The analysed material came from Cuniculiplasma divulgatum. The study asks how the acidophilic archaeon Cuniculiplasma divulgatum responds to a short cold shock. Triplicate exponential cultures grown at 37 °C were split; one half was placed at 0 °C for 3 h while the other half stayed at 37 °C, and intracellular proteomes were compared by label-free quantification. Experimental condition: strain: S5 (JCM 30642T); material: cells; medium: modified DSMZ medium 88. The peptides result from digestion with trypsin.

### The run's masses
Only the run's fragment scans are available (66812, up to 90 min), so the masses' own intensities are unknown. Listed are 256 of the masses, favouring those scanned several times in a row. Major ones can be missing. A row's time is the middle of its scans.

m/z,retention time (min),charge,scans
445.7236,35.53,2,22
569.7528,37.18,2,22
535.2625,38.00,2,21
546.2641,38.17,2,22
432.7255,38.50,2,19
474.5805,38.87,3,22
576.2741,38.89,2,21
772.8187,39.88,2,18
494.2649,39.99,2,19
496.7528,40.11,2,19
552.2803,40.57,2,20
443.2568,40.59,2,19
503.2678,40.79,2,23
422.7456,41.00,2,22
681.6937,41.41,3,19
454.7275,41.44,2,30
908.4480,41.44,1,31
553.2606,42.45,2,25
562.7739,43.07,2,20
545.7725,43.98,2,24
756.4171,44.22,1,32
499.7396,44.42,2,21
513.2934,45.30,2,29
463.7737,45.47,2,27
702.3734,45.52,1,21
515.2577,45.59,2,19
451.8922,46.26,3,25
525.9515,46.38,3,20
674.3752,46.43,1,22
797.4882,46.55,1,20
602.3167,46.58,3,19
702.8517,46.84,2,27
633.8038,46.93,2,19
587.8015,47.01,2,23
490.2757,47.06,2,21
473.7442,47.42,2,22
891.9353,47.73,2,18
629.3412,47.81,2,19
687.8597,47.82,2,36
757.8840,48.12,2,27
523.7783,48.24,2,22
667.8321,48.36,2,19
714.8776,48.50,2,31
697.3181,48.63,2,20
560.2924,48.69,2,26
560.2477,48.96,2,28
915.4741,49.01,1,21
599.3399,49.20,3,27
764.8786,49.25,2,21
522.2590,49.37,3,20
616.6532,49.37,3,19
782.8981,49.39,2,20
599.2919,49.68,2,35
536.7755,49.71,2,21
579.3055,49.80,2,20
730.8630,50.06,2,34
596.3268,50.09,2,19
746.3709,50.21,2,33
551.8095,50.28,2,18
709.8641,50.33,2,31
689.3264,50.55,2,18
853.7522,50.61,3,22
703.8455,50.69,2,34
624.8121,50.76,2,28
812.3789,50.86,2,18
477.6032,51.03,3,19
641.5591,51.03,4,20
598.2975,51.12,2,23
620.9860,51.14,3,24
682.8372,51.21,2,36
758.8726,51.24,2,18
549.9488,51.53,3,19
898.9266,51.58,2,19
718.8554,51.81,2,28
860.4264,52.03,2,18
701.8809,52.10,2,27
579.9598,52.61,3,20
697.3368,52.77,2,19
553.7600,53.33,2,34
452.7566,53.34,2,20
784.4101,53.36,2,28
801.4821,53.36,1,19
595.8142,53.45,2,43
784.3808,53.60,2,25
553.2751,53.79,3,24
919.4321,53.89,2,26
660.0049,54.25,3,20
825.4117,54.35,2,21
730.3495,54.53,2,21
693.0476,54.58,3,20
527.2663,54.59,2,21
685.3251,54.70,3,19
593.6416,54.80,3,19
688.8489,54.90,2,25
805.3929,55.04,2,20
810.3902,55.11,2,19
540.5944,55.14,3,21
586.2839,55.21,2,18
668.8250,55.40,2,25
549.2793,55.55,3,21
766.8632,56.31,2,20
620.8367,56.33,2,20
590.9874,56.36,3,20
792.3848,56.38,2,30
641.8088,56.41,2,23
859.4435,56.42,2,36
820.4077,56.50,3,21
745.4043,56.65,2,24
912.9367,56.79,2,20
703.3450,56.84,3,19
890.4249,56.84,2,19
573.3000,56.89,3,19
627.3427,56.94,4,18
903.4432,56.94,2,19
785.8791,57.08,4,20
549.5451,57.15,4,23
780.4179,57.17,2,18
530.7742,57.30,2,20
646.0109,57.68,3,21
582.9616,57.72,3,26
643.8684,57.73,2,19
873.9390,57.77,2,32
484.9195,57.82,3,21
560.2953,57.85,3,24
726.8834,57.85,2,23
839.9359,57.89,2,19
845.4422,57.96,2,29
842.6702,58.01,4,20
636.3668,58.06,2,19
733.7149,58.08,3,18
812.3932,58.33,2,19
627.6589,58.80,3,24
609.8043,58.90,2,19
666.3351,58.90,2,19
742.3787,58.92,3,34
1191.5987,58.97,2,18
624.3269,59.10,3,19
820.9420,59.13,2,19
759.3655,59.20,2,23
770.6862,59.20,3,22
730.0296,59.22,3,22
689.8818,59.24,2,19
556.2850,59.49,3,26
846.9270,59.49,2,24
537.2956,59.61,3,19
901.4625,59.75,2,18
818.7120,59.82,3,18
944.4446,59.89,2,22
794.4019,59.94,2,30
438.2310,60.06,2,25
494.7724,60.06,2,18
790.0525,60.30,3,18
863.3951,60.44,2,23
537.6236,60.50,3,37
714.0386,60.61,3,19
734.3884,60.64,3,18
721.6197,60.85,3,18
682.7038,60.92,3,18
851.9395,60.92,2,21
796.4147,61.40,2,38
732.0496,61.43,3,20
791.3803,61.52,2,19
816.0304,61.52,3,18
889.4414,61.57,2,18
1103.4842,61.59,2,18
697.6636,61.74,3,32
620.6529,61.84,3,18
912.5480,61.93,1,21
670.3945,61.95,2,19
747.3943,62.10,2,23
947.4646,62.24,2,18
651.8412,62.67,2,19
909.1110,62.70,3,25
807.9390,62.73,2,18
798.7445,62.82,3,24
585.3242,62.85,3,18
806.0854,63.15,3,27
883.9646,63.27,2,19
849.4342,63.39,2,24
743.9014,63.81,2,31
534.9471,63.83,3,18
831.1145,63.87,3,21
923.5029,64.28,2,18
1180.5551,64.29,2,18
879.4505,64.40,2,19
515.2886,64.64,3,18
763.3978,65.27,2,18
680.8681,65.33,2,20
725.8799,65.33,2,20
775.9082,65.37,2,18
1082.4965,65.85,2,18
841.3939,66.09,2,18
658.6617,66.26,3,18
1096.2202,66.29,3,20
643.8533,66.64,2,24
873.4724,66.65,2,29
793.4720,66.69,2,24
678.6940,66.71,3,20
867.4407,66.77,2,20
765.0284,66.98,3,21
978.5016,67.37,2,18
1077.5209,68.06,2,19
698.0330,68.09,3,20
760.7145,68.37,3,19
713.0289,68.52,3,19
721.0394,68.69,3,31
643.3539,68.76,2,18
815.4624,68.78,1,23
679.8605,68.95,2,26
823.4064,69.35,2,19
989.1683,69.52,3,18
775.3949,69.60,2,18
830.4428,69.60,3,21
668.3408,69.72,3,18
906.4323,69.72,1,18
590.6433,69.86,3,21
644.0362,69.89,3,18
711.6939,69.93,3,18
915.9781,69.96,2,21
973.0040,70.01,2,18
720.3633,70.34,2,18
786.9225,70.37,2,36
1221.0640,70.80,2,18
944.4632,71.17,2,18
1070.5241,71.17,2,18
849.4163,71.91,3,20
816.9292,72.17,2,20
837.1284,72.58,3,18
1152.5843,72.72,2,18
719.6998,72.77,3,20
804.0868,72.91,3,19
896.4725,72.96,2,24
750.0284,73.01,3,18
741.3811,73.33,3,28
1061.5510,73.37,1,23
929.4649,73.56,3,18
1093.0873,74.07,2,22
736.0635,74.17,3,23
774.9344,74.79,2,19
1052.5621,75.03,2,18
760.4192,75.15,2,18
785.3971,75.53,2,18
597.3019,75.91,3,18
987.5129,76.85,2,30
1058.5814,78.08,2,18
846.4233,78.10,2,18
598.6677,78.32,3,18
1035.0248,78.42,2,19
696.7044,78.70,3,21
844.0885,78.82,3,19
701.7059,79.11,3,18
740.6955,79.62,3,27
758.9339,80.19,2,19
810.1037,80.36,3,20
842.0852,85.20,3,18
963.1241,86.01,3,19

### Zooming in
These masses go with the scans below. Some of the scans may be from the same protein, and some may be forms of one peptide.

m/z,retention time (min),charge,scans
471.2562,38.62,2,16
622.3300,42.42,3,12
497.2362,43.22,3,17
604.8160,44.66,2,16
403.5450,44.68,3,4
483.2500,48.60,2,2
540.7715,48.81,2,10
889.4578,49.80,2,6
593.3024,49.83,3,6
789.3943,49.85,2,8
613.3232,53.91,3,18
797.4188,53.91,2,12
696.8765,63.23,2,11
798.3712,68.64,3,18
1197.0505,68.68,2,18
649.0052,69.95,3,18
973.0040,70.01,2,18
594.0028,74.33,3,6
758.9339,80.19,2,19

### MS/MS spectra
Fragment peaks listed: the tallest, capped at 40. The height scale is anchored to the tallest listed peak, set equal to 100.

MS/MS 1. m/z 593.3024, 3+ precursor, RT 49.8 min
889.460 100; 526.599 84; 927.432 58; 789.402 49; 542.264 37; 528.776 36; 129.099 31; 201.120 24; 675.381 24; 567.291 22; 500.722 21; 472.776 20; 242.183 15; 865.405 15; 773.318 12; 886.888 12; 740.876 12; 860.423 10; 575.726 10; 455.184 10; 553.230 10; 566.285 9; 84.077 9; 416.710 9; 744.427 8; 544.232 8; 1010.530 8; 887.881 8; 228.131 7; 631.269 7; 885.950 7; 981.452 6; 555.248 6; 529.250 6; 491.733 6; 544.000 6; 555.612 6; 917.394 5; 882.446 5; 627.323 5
Peak annotations:
y15+++	555.612
y13++	740.876
y7+	744.427
y14++	789.402
p++	889.460
y9+	1010.530
Putative IDs:
1) LSPNENIHEIGDQIAK	highly likely
Source protein: Uncharacterized protein (CPM_0699, A0A1R4A6G3)

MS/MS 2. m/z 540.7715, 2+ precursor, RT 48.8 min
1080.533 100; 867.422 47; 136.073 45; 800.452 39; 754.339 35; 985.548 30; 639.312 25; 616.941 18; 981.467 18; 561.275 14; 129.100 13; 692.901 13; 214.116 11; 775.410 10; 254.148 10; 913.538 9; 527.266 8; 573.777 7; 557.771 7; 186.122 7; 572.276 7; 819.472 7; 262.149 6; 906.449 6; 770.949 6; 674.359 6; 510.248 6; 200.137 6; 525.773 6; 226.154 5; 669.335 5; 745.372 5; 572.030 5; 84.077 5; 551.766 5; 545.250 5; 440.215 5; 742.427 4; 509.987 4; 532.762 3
Peak annotations:
a2+	186.122
b2+	214.116
y2+	262.149
y5+	639.312
y6+	754.339
y7+	867.422
y8+	981.467
p+	1080.533
Putative IDs:
1) VNLDTFESR	almost certain
Source protein: Small ribosomal subunit protein uS8 (rps8, A0A1N5VXR1)

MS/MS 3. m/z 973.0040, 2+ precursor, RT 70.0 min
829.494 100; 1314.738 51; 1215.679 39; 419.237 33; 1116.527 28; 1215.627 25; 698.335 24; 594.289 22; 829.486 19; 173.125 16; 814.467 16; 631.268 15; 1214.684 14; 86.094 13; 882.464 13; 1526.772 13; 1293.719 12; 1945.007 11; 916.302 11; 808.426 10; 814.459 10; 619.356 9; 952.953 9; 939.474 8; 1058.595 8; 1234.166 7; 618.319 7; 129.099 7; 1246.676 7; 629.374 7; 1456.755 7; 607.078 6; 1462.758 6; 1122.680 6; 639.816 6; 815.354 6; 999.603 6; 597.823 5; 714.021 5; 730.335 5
Peak annotations:
Imm-L/I	86.094
y3+	419.237
y5+	619.356
b6+	631.268
b7+	730.335
y7+	829.494
y9+	999.603
b11+	1116.527
y11+	1215.679
y12+	1314.738
b15+	1526.772
p+	1945.007
Putative IDs:
1) DTNSNVVSEGIPISIPFR	highly likely
Source protein: PRC-barrel domain protein (CPM_0865, A0A1N5UBV0)

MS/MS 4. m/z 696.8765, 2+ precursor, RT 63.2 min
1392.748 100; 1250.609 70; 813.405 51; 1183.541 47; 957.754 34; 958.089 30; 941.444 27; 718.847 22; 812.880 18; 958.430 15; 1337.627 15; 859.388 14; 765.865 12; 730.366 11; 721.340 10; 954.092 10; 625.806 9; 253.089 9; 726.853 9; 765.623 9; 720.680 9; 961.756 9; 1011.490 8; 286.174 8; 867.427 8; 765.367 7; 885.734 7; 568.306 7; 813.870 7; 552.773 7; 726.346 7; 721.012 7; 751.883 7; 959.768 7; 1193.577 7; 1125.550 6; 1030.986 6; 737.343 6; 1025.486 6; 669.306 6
Peak annotations:
b2+	253.089
p+	1392.748
Putative IDs:
1) HDPLNDIINTIK	about even
Source protein: Small ribosomal subunit protein uS8 (rps8, A0A1N5VXR1), if the peptide is right

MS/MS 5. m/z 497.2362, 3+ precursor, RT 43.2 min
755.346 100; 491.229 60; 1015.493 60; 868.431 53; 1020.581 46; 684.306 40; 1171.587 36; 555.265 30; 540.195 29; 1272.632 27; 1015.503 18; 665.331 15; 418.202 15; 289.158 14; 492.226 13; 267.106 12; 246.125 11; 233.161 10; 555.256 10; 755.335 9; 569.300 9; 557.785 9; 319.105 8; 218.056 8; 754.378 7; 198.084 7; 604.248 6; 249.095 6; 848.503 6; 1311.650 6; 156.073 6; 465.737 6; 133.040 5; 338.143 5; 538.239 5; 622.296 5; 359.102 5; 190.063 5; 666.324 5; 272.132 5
Peak annotations:
a2+	190.063
b2+	218.056
y2-NH3+	272.132
y2+	289.158
b3+	319.105
AEH internal	338.143
y3+	418.202
p-H2O+++	491.229
y4-NH3+	538.239
y4+	555.265
y9++	557.785
b6-H2O+	604.248
y12++	665.331
y5+	684.306
y6+	755.346
y7+	868.431
y8+	1015.493
y10+	1171.587
y11+	1272.632
y12-H2O+	1311.650
Putative IDs:
1) C(+57.02)GTGVFLAEHENR	almost certain
Source protein: Small ribosomal subunit protein eS31 (rps27ae, A0A1N5V8M3)

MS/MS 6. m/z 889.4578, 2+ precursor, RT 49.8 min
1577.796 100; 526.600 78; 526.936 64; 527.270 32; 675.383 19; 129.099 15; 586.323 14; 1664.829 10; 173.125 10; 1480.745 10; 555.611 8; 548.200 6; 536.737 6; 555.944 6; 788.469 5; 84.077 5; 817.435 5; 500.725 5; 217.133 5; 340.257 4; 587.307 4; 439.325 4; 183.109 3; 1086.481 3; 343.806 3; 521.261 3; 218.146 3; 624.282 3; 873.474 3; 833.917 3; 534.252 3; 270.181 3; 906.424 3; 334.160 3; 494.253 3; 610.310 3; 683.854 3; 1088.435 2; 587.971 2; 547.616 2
Peak annotations:
a3+	270.181
y12++	683.854
y8+	873.474
y13+	1480.745
y14+	1577.796
y15+	1664.829
Putative IDs:
1) LSPNENIHEIGDQIAK	highly likely
Source protein: Uncharacterized protein (CPM_0699, A0A1R4A6G3)

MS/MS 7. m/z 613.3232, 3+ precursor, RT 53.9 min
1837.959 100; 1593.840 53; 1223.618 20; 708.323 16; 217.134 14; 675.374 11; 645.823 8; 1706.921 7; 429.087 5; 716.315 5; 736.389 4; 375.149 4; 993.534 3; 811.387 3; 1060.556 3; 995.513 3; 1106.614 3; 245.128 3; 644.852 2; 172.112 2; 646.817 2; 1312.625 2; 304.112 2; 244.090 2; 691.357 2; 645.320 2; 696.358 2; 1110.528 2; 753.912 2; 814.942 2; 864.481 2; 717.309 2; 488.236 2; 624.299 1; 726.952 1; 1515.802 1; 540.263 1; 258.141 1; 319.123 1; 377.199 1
Peak annotations:
a2+	217.134
b2+	245.128
y2-H2O+	258.141
STD internal	304.112
STDA internal	375.149
y3+	377.199
y4+	540.263
y6+	736.389
y13++	753.912
y7+	864.481
y8+	993.534
y9+	1106.614
y14+	1593.840
y15+	1706.921
p+	1837.959
Putative IDs:
1) MISTDALIEKPVYTEK	almost certain
Source protein: PRC-barrel domain protein (CPM_0865, A0A1N5UBV0)

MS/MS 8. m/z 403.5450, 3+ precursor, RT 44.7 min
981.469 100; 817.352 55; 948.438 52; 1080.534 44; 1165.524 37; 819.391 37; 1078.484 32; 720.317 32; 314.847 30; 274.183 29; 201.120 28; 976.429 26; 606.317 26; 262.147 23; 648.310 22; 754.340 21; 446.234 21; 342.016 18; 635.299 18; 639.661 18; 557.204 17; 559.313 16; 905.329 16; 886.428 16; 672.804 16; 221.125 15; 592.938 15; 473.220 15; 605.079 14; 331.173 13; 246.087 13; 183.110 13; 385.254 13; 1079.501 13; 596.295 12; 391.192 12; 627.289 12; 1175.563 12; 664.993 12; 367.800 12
Relative to scan 2, the neutral mass is about 128.08 Da heavier. The peaks in common include scan 2's y2+, y6+ and y8+.
Peak annotations:
y2+	262.147
y3+	391.192
y6+	754.340
y8+	981.469
y9+	1080.534
Putative IDs:
1) KVNLDTFESR	highly likely
Source protein: Small ribosomal subunit protein uS8 (rps8, A0A1N5VXR1)

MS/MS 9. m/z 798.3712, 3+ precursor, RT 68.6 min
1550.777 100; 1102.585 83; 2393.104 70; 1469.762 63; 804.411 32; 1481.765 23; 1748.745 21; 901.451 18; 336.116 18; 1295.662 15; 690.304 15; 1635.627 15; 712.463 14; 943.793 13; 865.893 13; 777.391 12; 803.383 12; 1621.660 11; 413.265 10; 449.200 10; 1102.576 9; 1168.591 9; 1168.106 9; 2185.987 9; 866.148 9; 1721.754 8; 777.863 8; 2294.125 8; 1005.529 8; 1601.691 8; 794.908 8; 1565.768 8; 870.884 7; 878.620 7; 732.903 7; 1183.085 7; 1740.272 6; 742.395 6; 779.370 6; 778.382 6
Peak annotations:
y7+	690.304
y8+	803.383
p+	2393.104
Putative IDs:
1) VMQDYNYITSFEVIEDGQGGK	about even
Source protein: Small ribosomal subunit protein uS8 (rps8, A0A1N5VXR1), if the peptide is right

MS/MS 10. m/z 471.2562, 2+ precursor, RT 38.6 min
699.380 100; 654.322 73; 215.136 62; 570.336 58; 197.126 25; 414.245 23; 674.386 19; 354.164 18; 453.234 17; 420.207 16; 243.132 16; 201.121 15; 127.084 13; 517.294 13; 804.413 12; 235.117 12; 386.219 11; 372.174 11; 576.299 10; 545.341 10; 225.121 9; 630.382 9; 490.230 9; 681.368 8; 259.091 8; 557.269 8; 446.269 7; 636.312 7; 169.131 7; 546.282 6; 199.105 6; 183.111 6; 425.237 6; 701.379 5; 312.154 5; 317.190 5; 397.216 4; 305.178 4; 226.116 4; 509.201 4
Peak annotations:
a2+	215.136
b2-H2O+	225.121
GPA internal	226.116
b2+	243.132
y3+	317.190
b3-H2O+	354.164
b3+	372.174
y4-NH3+	397.216
y4+	414.245
b4-H2O+	453.234
y6+	570.336
y7-H2O+	681.368
y7+	699.380
Putative IDs:
1) EIEVGPAAR	almost certain
Source protein: Small ribosomal subunit protein uS8 (rps8, A0A1N5VXR1)

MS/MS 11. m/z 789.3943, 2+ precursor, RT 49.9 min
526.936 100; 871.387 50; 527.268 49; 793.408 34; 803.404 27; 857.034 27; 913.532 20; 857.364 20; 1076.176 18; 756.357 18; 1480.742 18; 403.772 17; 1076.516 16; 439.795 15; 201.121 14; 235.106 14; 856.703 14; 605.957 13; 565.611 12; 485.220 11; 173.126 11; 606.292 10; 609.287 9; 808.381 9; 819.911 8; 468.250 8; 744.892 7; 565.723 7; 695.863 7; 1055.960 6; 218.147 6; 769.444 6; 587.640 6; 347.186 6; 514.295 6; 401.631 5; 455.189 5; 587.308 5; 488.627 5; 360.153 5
Peak annotations:
y2-NH3+	201.121
y2+	218.147
b4+	455.189
y13+	1480.742
Putative IDs:
1) PNENIHEIGDQIAK	less likely
Source protein: Uncharacterized protein (CPM_0699, A0A1R4A6G3), if the peptide is right

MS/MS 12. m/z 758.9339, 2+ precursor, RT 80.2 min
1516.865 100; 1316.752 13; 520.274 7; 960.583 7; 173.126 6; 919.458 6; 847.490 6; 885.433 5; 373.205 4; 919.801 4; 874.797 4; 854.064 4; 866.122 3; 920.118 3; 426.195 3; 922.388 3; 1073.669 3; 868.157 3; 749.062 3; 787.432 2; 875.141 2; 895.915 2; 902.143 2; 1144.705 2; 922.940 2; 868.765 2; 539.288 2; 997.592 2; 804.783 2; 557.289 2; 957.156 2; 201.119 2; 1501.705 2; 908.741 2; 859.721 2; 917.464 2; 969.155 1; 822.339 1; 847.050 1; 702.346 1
Peak annotations:
a2+	173.126
y3+	373.205
b5-H2O+	426.195
y4+	520.274
b6-H2O+	539.288
b6+	557.289
y7+	847.490
y8+	960.583
b10+	997.592
y9+	1073.669
y10+	1144.705
y12+	1316.752
p+	1516.865
Putative IDs:
1) SIGDAILLLTFPEK	almost certain
Source protein: PRC-barrel domain protein (CPM_0865, A0A1N5UBV0)

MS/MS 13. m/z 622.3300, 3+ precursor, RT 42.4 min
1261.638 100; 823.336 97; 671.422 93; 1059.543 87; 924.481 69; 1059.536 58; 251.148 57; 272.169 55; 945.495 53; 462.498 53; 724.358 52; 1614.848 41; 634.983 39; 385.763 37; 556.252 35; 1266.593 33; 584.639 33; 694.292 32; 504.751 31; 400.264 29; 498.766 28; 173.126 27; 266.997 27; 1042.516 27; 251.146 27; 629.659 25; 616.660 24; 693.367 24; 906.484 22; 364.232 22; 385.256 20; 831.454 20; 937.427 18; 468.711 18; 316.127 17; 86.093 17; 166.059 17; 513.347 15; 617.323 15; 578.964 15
Peak annotations:
b2+	251.148
y2+	272.169
b3+	364.232
y3+	400.264
y4+	513.347
y15+++	584.639
p-NH3+++	616.660
y6+	671.422
b6+	693.367
b13-H2O++	724.358
y7+	831.454
y8+	945.495
y9-NH3+	1042.516
y9+	1059.536
y14+	1614.848
Putative IDs:
1) IHLNNTINNC(+57.02)GTIKPR	almost certain
Source protein: Small ribosomal subunit protein uS8 (rps8, A0A1N5VXR1)

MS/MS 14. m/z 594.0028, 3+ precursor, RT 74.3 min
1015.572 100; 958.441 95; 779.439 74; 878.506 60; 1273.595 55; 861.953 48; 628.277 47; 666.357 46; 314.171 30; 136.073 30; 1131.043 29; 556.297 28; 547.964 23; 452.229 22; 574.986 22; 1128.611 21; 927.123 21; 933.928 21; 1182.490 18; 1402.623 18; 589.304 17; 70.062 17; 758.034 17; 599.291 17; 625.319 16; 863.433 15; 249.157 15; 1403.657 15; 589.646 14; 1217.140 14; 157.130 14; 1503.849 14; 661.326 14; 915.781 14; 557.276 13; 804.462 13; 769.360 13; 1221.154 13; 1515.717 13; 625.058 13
Peak annotations:
Imm-Y	136.073
a2+	249.157
y14+	1503.849
Putative IDs:
1) YLPAQDFGILIVTTTK	about even
Source protein: Small ribosomal subunit protein uS8 (rps8, A0A1N5VXR1), if the peptide is right

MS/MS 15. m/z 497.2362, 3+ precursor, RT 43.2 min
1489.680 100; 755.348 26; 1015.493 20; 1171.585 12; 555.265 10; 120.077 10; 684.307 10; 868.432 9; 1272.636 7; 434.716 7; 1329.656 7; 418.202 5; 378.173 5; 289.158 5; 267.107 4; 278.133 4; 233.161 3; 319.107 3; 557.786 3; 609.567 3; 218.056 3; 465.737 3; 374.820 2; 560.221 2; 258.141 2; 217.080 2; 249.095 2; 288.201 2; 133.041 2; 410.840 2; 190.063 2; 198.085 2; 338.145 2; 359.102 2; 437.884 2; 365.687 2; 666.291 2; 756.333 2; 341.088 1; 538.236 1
The same precursor as scan 5 and at about the same time. Recurring here: scan 5's y4+, y5+, y6+, y7+, y8+, y9++, y10+ and y11+.
Peak annotations:
a1+	133.041
a2+	190.063
b2+	218.056
EH internal	267.107
y4++	278.133
y2+	289.158
b3+	319.107
AEH internal	338.145
y6++	378.173
y3+	418.202
y7++	434.716
y4-NH3+	538.236
y4+	555.265
y9++	557.786
y5-H2O+	666.291
y5+	684.307
y6+	755.348
y7+	868.432
y8+	1015.493
y10+	1171.585
y11+	1272.636
y12+	1329.656
p+	1489.680
Putative IDs:
1) C(+57.02)GTGVFLAEHENR	almost certain
Source protein: Small ribosomal subunit protein eS31 (rps27ae, A0A1N5V8M3)

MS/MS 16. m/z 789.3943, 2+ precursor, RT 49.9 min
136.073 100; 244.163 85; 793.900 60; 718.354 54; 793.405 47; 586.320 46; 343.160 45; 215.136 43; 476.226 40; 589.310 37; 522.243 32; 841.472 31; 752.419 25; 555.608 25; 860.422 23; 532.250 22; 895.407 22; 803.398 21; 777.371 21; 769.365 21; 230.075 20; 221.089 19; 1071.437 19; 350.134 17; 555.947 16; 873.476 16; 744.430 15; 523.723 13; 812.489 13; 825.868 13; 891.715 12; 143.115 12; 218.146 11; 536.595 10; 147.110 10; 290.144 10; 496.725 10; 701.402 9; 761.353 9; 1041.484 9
Peak annotations:
y1+	147.110
y2+	218.146
y7+	744.430
y8+	873.476
Putative IDs:
1) PNENIHEIGDQIAK	about even
Source protein: Uncharacterized protein (CPM_0699, A0A1R4A6G3), if the peptide is right

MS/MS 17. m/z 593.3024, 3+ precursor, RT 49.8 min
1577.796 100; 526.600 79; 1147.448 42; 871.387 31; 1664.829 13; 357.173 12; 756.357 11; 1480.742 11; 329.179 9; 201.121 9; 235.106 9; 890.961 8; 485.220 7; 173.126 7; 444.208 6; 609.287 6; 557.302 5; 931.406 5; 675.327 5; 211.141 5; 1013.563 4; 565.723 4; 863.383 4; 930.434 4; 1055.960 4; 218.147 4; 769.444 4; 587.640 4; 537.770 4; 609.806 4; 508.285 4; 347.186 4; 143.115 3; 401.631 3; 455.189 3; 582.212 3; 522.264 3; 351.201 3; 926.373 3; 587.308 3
Same neutral mass as scan 6, in a different charge state and at about the same time. Recurring here: scan 6's y13+, y14+ and y15+.
Peak annotations:
b2+	201.121
PNEN internal	455.189
y14+++	526.600
p-H2O+++	587.308
p-H2O+++ iso1	587.640
y13+	1480.742
y14+	1577.796
y15+	1664.829
Putative IDs:
1) LSPNENIHEIGDQIAK	highly likely
Source protein: Uncharacterized protein (CPM_0699, A0A1R4A6G3)

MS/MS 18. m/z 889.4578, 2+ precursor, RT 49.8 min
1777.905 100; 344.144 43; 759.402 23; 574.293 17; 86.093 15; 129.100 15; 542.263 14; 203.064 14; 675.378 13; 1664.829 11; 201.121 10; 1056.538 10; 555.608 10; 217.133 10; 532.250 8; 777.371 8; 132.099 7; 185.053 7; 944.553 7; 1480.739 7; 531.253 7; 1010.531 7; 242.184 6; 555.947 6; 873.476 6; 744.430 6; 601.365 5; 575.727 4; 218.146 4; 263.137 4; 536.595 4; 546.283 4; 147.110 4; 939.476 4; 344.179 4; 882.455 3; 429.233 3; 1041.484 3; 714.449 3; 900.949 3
The same precursor as scan 6 and at about the same time. The peaks in common include that scan's y8+, y13+ and y15+.
Peak annotations:
y1+	147.110
b2+	201.121
y2+	218.146
b10++	574.293
y7+	744.430
y8+	873.476
y9+	1010.531
y13+	1480.739
y15+	1664.829
p+	1777.905
Putative IDs:
1) LSPNENIHEIGDQIAK	almost certain
Source protein: Uncharacterized protein (CPM_0699, A0A1R4A6G3)

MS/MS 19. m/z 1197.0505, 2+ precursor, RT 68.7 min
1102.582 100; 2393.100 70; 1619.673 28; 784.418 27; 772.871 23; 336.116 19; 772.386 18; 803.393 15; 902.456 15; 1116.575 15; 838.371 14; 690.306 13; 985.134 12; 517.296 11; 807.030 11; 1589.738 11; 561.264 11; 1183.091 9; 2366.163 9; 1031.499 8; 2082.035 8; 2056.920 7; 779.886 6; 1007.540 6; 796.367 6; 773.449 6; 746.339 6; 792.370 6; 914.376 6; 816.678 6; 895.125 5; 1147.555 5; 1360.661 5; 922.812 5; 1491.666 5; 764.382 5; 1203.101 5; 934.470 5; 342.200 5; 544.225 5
Peak annotations:
y6+	561.264
y7+	690.306
y8+	803.393
y9+	902.456
b7+	914.376
y10+	1031.499
b12+	1491.666
p+	2393.100
Putative IDs:
1) VMQDYNYITSFEVIEDGQGGK	highly likely
Source protein: Small ribosomal subunit protein uS8 (rps8, A0A1N5VXR1)

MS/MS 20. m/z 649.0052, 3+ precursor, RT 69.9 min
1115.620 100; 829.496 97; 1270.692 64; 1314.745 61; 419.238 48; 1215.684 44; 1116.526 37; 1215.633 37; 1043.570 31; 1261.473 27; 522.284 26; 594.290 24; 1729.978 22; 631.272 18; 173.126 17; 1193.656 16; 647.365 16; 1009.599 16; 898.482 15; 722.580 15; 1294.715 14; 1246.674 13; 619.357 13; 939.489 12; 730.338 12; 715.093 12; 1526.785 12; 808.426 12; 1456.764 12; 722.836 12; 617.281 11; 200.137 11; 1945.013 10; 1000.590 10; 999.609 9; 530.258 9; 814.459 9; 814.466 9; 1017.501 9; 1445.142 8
The same neutral mass as scan 3, at another charge and at about the same time. Shared peaks include scan 3's b11+, b15+, y3+, y5+, y7+, y9+, y11+ and y12+.
Peak annotations:
y3+	419.238
y5+	619.357
b6+	631.272
b7+	730.338
y7+	829.496
y9+	999.609
b11+	1116.526
y11+	1215.684
y12+	1314.745
b15+	1526.785
p+	1945.013
Putative IDs:
1) DTNSNVVSEGIPISIPFR	highly likely
Source protein: PRC-barrel domain protein (CPM_0865, A0A1N5UBV0)

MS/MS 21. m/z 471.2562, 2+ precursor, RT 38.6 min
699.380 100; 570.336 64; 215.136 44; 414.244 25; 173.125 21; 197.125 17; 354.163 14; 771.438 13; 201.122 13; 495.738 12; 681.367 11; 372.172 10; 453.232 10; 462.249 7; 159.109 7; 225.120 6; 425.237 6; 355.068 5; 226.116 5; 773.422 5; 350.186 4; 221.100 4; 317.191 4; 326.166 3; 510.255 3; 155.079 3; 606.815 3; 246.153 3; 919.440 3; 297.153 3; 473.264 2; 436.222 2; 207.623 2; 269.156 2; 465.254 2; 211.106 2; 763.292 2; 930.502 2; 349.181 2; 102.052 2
Same precursor as scan 10 and at about the same time. Recurring here: that scan's b3+, y3+, y4+, y6+ and y7+.
Peak annotations:
GP internal	155.079
y4++	207.623
a2+	215.136
b2-H2O+	225.120
GPA internal	226.116
y2+	246.153
GPAA internal	297.153
y3+	317.191
y7++	350.186
b3-H2O+	354.163
b3+	372.172
y4+	414.244
b4-H2O+	453.232
p-H2O++	462.249
b5-H2O+	510.255
y6+	570.336
y7-H2O+	681.367
y7+	699.380
Putative IDs:
1) EIEVGPAAR	almost certain
Source protein: Small ribosomal subunit protein uS8 (rps8, A0A1N5VXR1)

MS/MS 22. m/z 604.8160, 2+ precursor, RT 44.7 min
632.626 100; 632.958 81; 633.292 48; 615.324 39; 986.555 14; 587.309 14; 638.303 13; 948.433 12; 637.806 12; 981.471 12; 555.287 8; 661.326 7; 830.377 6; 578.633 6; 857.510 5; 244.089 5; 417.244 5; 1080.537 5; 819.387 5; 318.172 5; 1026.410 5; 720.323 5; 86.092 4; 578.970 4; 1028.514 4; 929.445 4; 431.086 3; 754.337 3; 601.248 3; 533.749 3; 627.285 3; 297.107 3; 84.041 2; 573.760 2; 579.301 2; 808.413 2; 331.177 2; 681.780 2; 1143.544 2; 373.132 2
The same neutral mass as scan 8, at another charge and at about the same time. Recurring here: scan 8's y6+, y8+ and y9+.
Peak annotations:
y6+	754.337
y8+	981.471
y9+	1080.537
Putative IDs:
1) KVNLDTFESR	highly likely
Source protein: Small ribosomal subunit protein uS8 (rps8, A0A1N5VXR1)

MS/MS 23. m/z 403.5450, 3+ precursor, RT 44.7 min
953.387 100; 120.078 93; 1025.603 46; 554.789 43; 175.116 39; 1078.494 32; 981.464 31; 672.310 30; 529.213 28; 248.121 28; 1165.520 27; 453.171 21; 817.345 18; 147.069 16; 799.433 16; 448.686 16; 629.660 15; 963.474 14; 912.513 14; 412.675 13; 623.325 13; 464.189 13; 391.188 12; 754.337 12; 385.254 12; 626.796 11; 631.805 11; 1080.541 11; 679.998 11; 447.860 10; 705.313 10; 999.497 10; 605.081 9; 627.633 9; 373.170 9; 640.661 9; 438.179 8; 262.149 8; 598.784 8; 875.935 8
The same precursor as scan 8 and at about the same time. Recurring here: that scan's y2+, y3+, y6+, y8+ and y9+.
Peak annotations:
Imm-F	120.078
y1+	175.116
y2+	262.149
y3+	391.188
y6+	754.337
y8+	981.464
y9+	1080.541
Putative IDs:
1) KVNLDTFESR	almost certain
Source protein: Small ribosomal subunit protein uS8 (rps8, A0A1N5VXR1)

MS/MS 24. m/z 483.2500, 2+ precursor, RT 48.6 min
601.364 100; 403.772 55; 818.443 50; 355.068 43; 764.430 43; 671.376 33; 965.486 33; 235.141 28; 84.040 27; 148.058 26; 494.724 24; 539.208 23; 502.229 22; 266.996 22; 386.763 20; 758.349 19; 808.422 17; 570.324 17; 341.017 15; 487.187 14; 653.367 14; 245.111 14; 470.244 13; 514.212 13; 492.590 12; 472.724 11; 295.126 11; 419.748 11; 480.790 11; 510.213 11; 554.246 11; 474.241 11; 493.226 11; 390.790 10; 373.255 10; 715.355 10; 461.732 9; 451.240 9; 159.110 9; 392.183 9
Peak annotations: nothing assigned
Putative IDs: none found

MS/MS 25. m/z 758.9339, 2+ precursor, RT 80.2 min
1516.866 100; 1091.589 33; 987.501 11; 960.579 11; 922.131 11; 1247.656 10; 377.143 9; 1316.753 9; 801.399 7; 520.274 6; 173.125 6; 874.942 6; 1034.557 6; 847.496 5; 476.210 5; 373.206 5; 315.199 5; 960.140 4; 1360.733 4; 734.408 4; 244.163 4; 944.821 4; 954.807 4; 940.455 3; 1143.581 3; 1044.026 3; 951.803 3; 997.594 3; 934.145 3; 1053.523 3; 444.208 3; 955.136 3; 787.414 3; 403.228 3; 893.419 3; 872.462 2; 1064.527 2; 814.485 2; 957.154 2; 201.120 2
Same precursor as scan 12 and at about the same time. Recurring here: that scan's b10+, y3+, y4+, y7+, y8+ and y12+.
Peak annotations:
b2+	201.120
y3+	373.206
b5+	444.208
y4+	520.274
y6+	734.408
y7+	847.496
y8+	960.579
b10+	997.594
y12+	1316.753
p+	1516.866
Putative IDs:
1) SIGDAILLLTFPEK	almost certain
Source protein: PRC-barrel domain protein (CPM_0865, A0A1N5UBV0)

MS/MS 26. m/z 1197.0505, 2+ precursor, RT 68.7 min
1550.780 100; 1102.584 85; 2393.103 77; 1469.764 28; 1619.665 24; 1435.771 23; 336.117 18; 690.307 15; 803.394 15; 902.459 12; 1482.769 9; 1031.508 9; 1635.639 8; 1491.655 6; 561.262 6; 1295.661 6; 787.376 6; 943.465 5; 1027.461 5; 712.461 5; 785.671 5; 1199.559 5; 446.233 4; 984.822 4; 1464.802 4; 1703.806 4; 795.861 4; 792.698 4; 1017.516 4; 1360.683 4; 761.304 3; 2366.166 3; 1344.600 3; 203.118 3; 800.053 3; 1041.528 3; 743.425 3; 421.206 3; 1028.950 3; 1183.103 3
The same precursor as scan 19 and at about the same time. Recurring here: that scan's b12+, y6+, y7+, y8+, y9+ and y10+.
Peak annotations:
a2+	203.118
y5+	446.233
y6+	561.262
y7+	690.307
y8+	803.394
y9+	902.459
b8+	1027.461
y10+	1031.508
b11-H2O+	1344.600
b12+	1491.655
b14+	1703.806
p+	2393.103
Putative IDs:
1) VMQDYNYITSFEVIEDGQGGK	highly likely
Source protein: Small ribosomal subunit protein uS8 (rps8, A0A1N5VXR1)

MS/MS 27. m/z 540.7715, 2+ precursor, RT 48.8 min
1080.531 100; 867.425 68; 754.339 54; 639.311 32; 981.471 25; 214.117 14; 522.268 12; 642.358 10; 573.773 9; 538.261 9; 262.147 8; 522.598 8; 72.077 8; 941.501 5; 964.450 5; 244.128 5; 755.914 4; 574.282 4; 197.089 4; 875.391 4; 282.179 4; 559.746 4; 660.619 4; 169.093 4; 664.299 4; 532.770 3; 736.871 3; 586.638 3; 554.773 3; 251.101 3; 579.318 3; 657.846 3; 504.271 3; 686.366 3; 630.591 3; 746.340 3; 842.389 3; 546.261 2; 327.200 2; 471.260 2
Same precursor as scan 2 and at about the same time. The peaks in common include scan 2's b2+, y2+, y5+, y6+, y7+ and y8+.
Peak annotations:
b2-NH3+	197.089
b2+	214.117
y2+	262.147
b3+	327.200
y4+	538.261
y5+	639.311
y6+	754.339
y7+	867.425
y8-NH3+	964.450
y8+	981.471
p+	1080.531
Putative IDs:
1) VNLDTFESR	almost certain
Source protein: Small ribosomal subunit protein uS8 (rps8, A0A1N5VXR1)

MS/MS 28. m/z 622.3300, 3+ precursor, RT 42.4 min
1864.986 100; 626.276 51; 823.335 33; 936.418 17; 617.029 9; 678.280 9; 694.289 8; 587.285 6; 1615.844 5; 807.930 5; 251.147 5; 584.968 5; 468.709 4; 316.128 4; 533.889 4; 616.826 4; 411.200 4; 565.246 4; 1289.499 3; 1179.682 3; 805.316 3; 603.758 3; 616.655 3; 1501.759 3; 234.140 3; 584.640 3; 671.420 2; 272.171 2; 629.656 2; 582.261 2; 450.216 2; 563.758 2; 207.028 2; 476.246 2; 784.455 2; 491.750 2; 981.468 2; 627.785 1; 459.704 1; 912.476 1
The same precursor as scan 13 and at about the same time. Recurring here: that scan's b2+, y2+, y6+ and y15+++.
Peak annotations:
b2+	251.147
y2+	272.171
y15+++	584.640
p-NH3+++	616.655
y6+	671.420
y14++	807.930
y13+	1501.759
p+	1864.986
Putative IDs:
1) IHLNNTINNC(+57.02)GTIKPR	highly likely
Source protein: Small ribosomal subunit protein uS8 (rps8, A0A1N5VXR1)

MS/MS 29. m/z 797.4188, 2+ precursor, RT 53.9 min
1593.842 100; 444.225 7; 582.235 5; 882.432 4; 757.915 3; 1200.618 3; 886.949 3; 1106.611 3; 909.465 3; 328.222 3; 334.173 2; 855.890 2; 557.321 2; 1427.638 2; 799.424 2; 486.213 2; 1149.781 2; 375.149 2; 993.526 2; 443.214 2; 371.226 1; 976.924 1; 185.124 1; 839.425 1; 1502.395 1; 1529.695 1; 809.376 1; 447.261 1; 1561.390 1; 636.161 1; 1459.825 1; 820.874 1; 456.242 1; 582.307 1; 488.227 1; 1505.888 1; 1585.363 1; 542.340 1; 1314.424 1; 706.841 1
Peak annotations:
b4+	375.149
b5+	488.227
y8+	993.526
y9+	1106.611
b11-NH3+	1200.618
p+	1593.842
Putative IDs:
1) STDALIEKPVYTEK	about even
Source protein: PRC-barrel domain protein (CPM_0865, A0A1N5UBV0), if the peptide is right

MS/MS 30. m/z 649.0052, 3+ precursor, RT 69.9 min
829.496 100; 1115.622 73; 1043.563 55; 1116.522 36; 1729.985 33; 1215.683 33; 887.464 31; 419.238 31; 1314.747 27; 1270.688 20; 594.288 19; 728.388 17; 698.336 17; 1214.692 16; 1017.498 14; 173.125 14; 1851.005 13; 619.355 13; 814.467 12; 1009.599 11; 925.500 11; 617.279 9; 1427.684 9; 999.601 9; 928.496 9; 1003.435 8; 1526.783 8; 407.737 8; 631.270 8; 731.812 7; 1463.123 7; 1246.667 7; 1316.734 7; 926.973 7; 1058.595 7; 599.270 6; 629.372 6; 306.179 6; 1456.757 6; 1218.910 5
Same precursor as scan 20 and at about the same time. Shared peaks include that scan's b11+, b15+, y3+, y5+, y7+, y9+, y11+ and y12+.
Peak annotations:
y3+	419.238
y5+	619.355
b6+	631.270
y7+	829.496
y9+	999.601
b10+	1003.435
b11+	1116.522
y11+	1215.683
y12+	1314.747
b15+	1526.783
Putative IDs:
1) DTNSNVVSEGIPISIPFR	highly likely
Source protein: PRC-barrel domain protein (CPM_0865, A0A1N5UBV0)

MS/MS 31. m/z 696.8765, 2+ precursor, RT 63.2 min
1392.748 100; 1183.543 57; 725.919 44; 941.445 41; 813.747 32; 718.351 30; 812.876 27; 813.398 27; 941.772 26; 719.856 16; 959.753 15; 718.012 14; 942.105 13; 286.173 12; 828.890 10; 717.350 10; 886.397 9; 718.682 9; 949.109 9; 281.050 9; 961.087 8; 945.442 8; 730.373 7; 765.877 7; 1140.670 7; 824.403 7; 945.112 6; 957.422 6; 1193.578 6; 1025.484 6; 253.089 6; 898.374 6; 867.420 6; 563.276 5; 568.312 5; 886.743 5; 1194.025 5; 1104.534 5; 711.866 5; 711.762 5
Peak annotations:
b2+	253.089
y10+	1140.670
p+	1392.748
Putative IDs:
1) HDPLNDIINTIK	about even
Source protein: Small ribosomal subunit protein uS8 (rps8, A0A1N5VXR1), if the peptide is right

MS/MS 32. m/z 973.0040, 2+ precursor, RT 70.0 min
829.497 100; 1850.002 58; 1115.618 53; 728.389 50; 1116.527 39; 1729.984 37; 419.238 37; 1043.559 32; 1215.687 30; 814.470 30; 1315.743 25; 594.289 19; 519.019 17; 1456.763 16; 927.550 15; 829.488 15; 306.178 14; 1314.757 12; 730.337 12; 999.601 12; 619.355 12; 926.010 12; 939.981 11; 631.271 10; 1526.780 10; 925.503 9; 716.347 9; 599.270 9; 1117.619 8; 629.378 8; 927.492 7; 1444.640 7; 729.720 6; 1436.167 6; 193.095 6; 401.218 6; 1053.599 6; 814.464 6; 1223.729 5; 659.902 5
Same precursor as scan 3 and at about the same time. Recurring here: scan 3's b11+, b15+, y3+, y5+, y7+, y9+, y11+ and y12+.
Peak annotations:
y3+	419.238
y5+	619.355
b6+	631.271
b7+	730.337
y7+	829.497
y9+	999.601
b11+	1116.527
y11+	1215.687
y12+	1314.757
b15+	1526.780
Putative IDs:
1) DTNSNVVSEGIPISIPFR	highly likely
Source protein: PRC-barrel domain protein (CPM_0865, A0A1N5UBV0)

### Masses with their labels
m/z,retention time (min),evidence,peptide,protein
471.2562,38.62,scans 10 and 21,EIEVGPAAR,rps8
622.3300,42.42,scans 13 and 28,IHLNNTINNC(+57.02)GTIKPR,rps8
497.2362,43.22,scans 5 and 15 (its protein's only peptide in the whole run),C(+57.02)GTGVFLAEHENR,rps27ae (rests on one peptide)
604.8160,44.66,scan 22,KVNLDTFESR,rps8
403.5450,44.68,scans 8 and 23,KVNLDTFESR,rps8
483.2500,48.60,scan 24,unknown,-
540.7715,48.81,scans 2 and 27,VNLDTFESR,rps8
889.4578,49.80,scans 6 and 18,LSPNENIHEIGDQIAK,Uncharacterized protein (A0A1R4A6G3)
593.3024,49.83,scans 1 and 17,LSPNENIHEIGDQIAK,Uncharacterized protein (A0A1R4A6G3)
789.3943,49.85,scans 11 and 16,PNENIHEIGDQIAK (only a guess),"Uncharacterized protein (A0A1R4A6G3), if the peptide is right"
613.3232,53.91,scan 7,MISTDALIEKPVYTEK,PRC-barrel domain protein (A0A1N5UBV0)
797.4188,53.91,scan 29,STDALIEKPVYTEK (only a guess),"PRC-barrel domain protein (A0A1N5UBV0), if the peptide is right"
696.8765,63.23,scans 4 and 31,HDPLNDIINTIK (uncertain),"rps8, if the peptide is right"
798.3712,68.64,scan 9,VMQDYNYITSFEVIEDGQGGK (uncertain),"rps8, if the peptide is right"
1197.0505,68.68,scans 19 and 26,VMQDYNYITSFEVIEDGQGGK,rps8
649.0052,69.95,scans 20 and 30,DTNSNVVSEGIPISIPFR,PRC-barrel domain protein (A0A1N5UBV0)
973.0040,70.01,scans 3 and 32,DTNSNVVSEGIPISIPFR,PRC-barrel domain protein (A0A1N5UBV0)
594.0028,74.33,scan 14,YLPAQDFGILIVTTTK (uncertain),"rps8, if the peptide is right"
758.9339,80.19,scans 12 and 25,SIGDAILLLTFPEK,PRC-barrel domain protein (A0A1N5UBV0)

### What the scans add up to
- Scans 2, 8, 10, 13, 19, 21, 22, 23, 26, 27 and 28: 5 peptides of Small ribosomal subunit protein uS8 (rps8, A0A1N5VXR1). These scans cover residues 23-31, 39-59, 62-77 and 82-91 of its 129 residues. Scans 4, 9, 14 and 31 may belong here too.
- Scans 3, 7, 12, 20, 25, 30 and 32: 3 peptides of PRC-barrel domain protein (CPM_0865, A0A1N5UBV0). These scans cover residues 1-16, 42-59 and 63-76 of its 85 residues. Scan 29 may belong here too.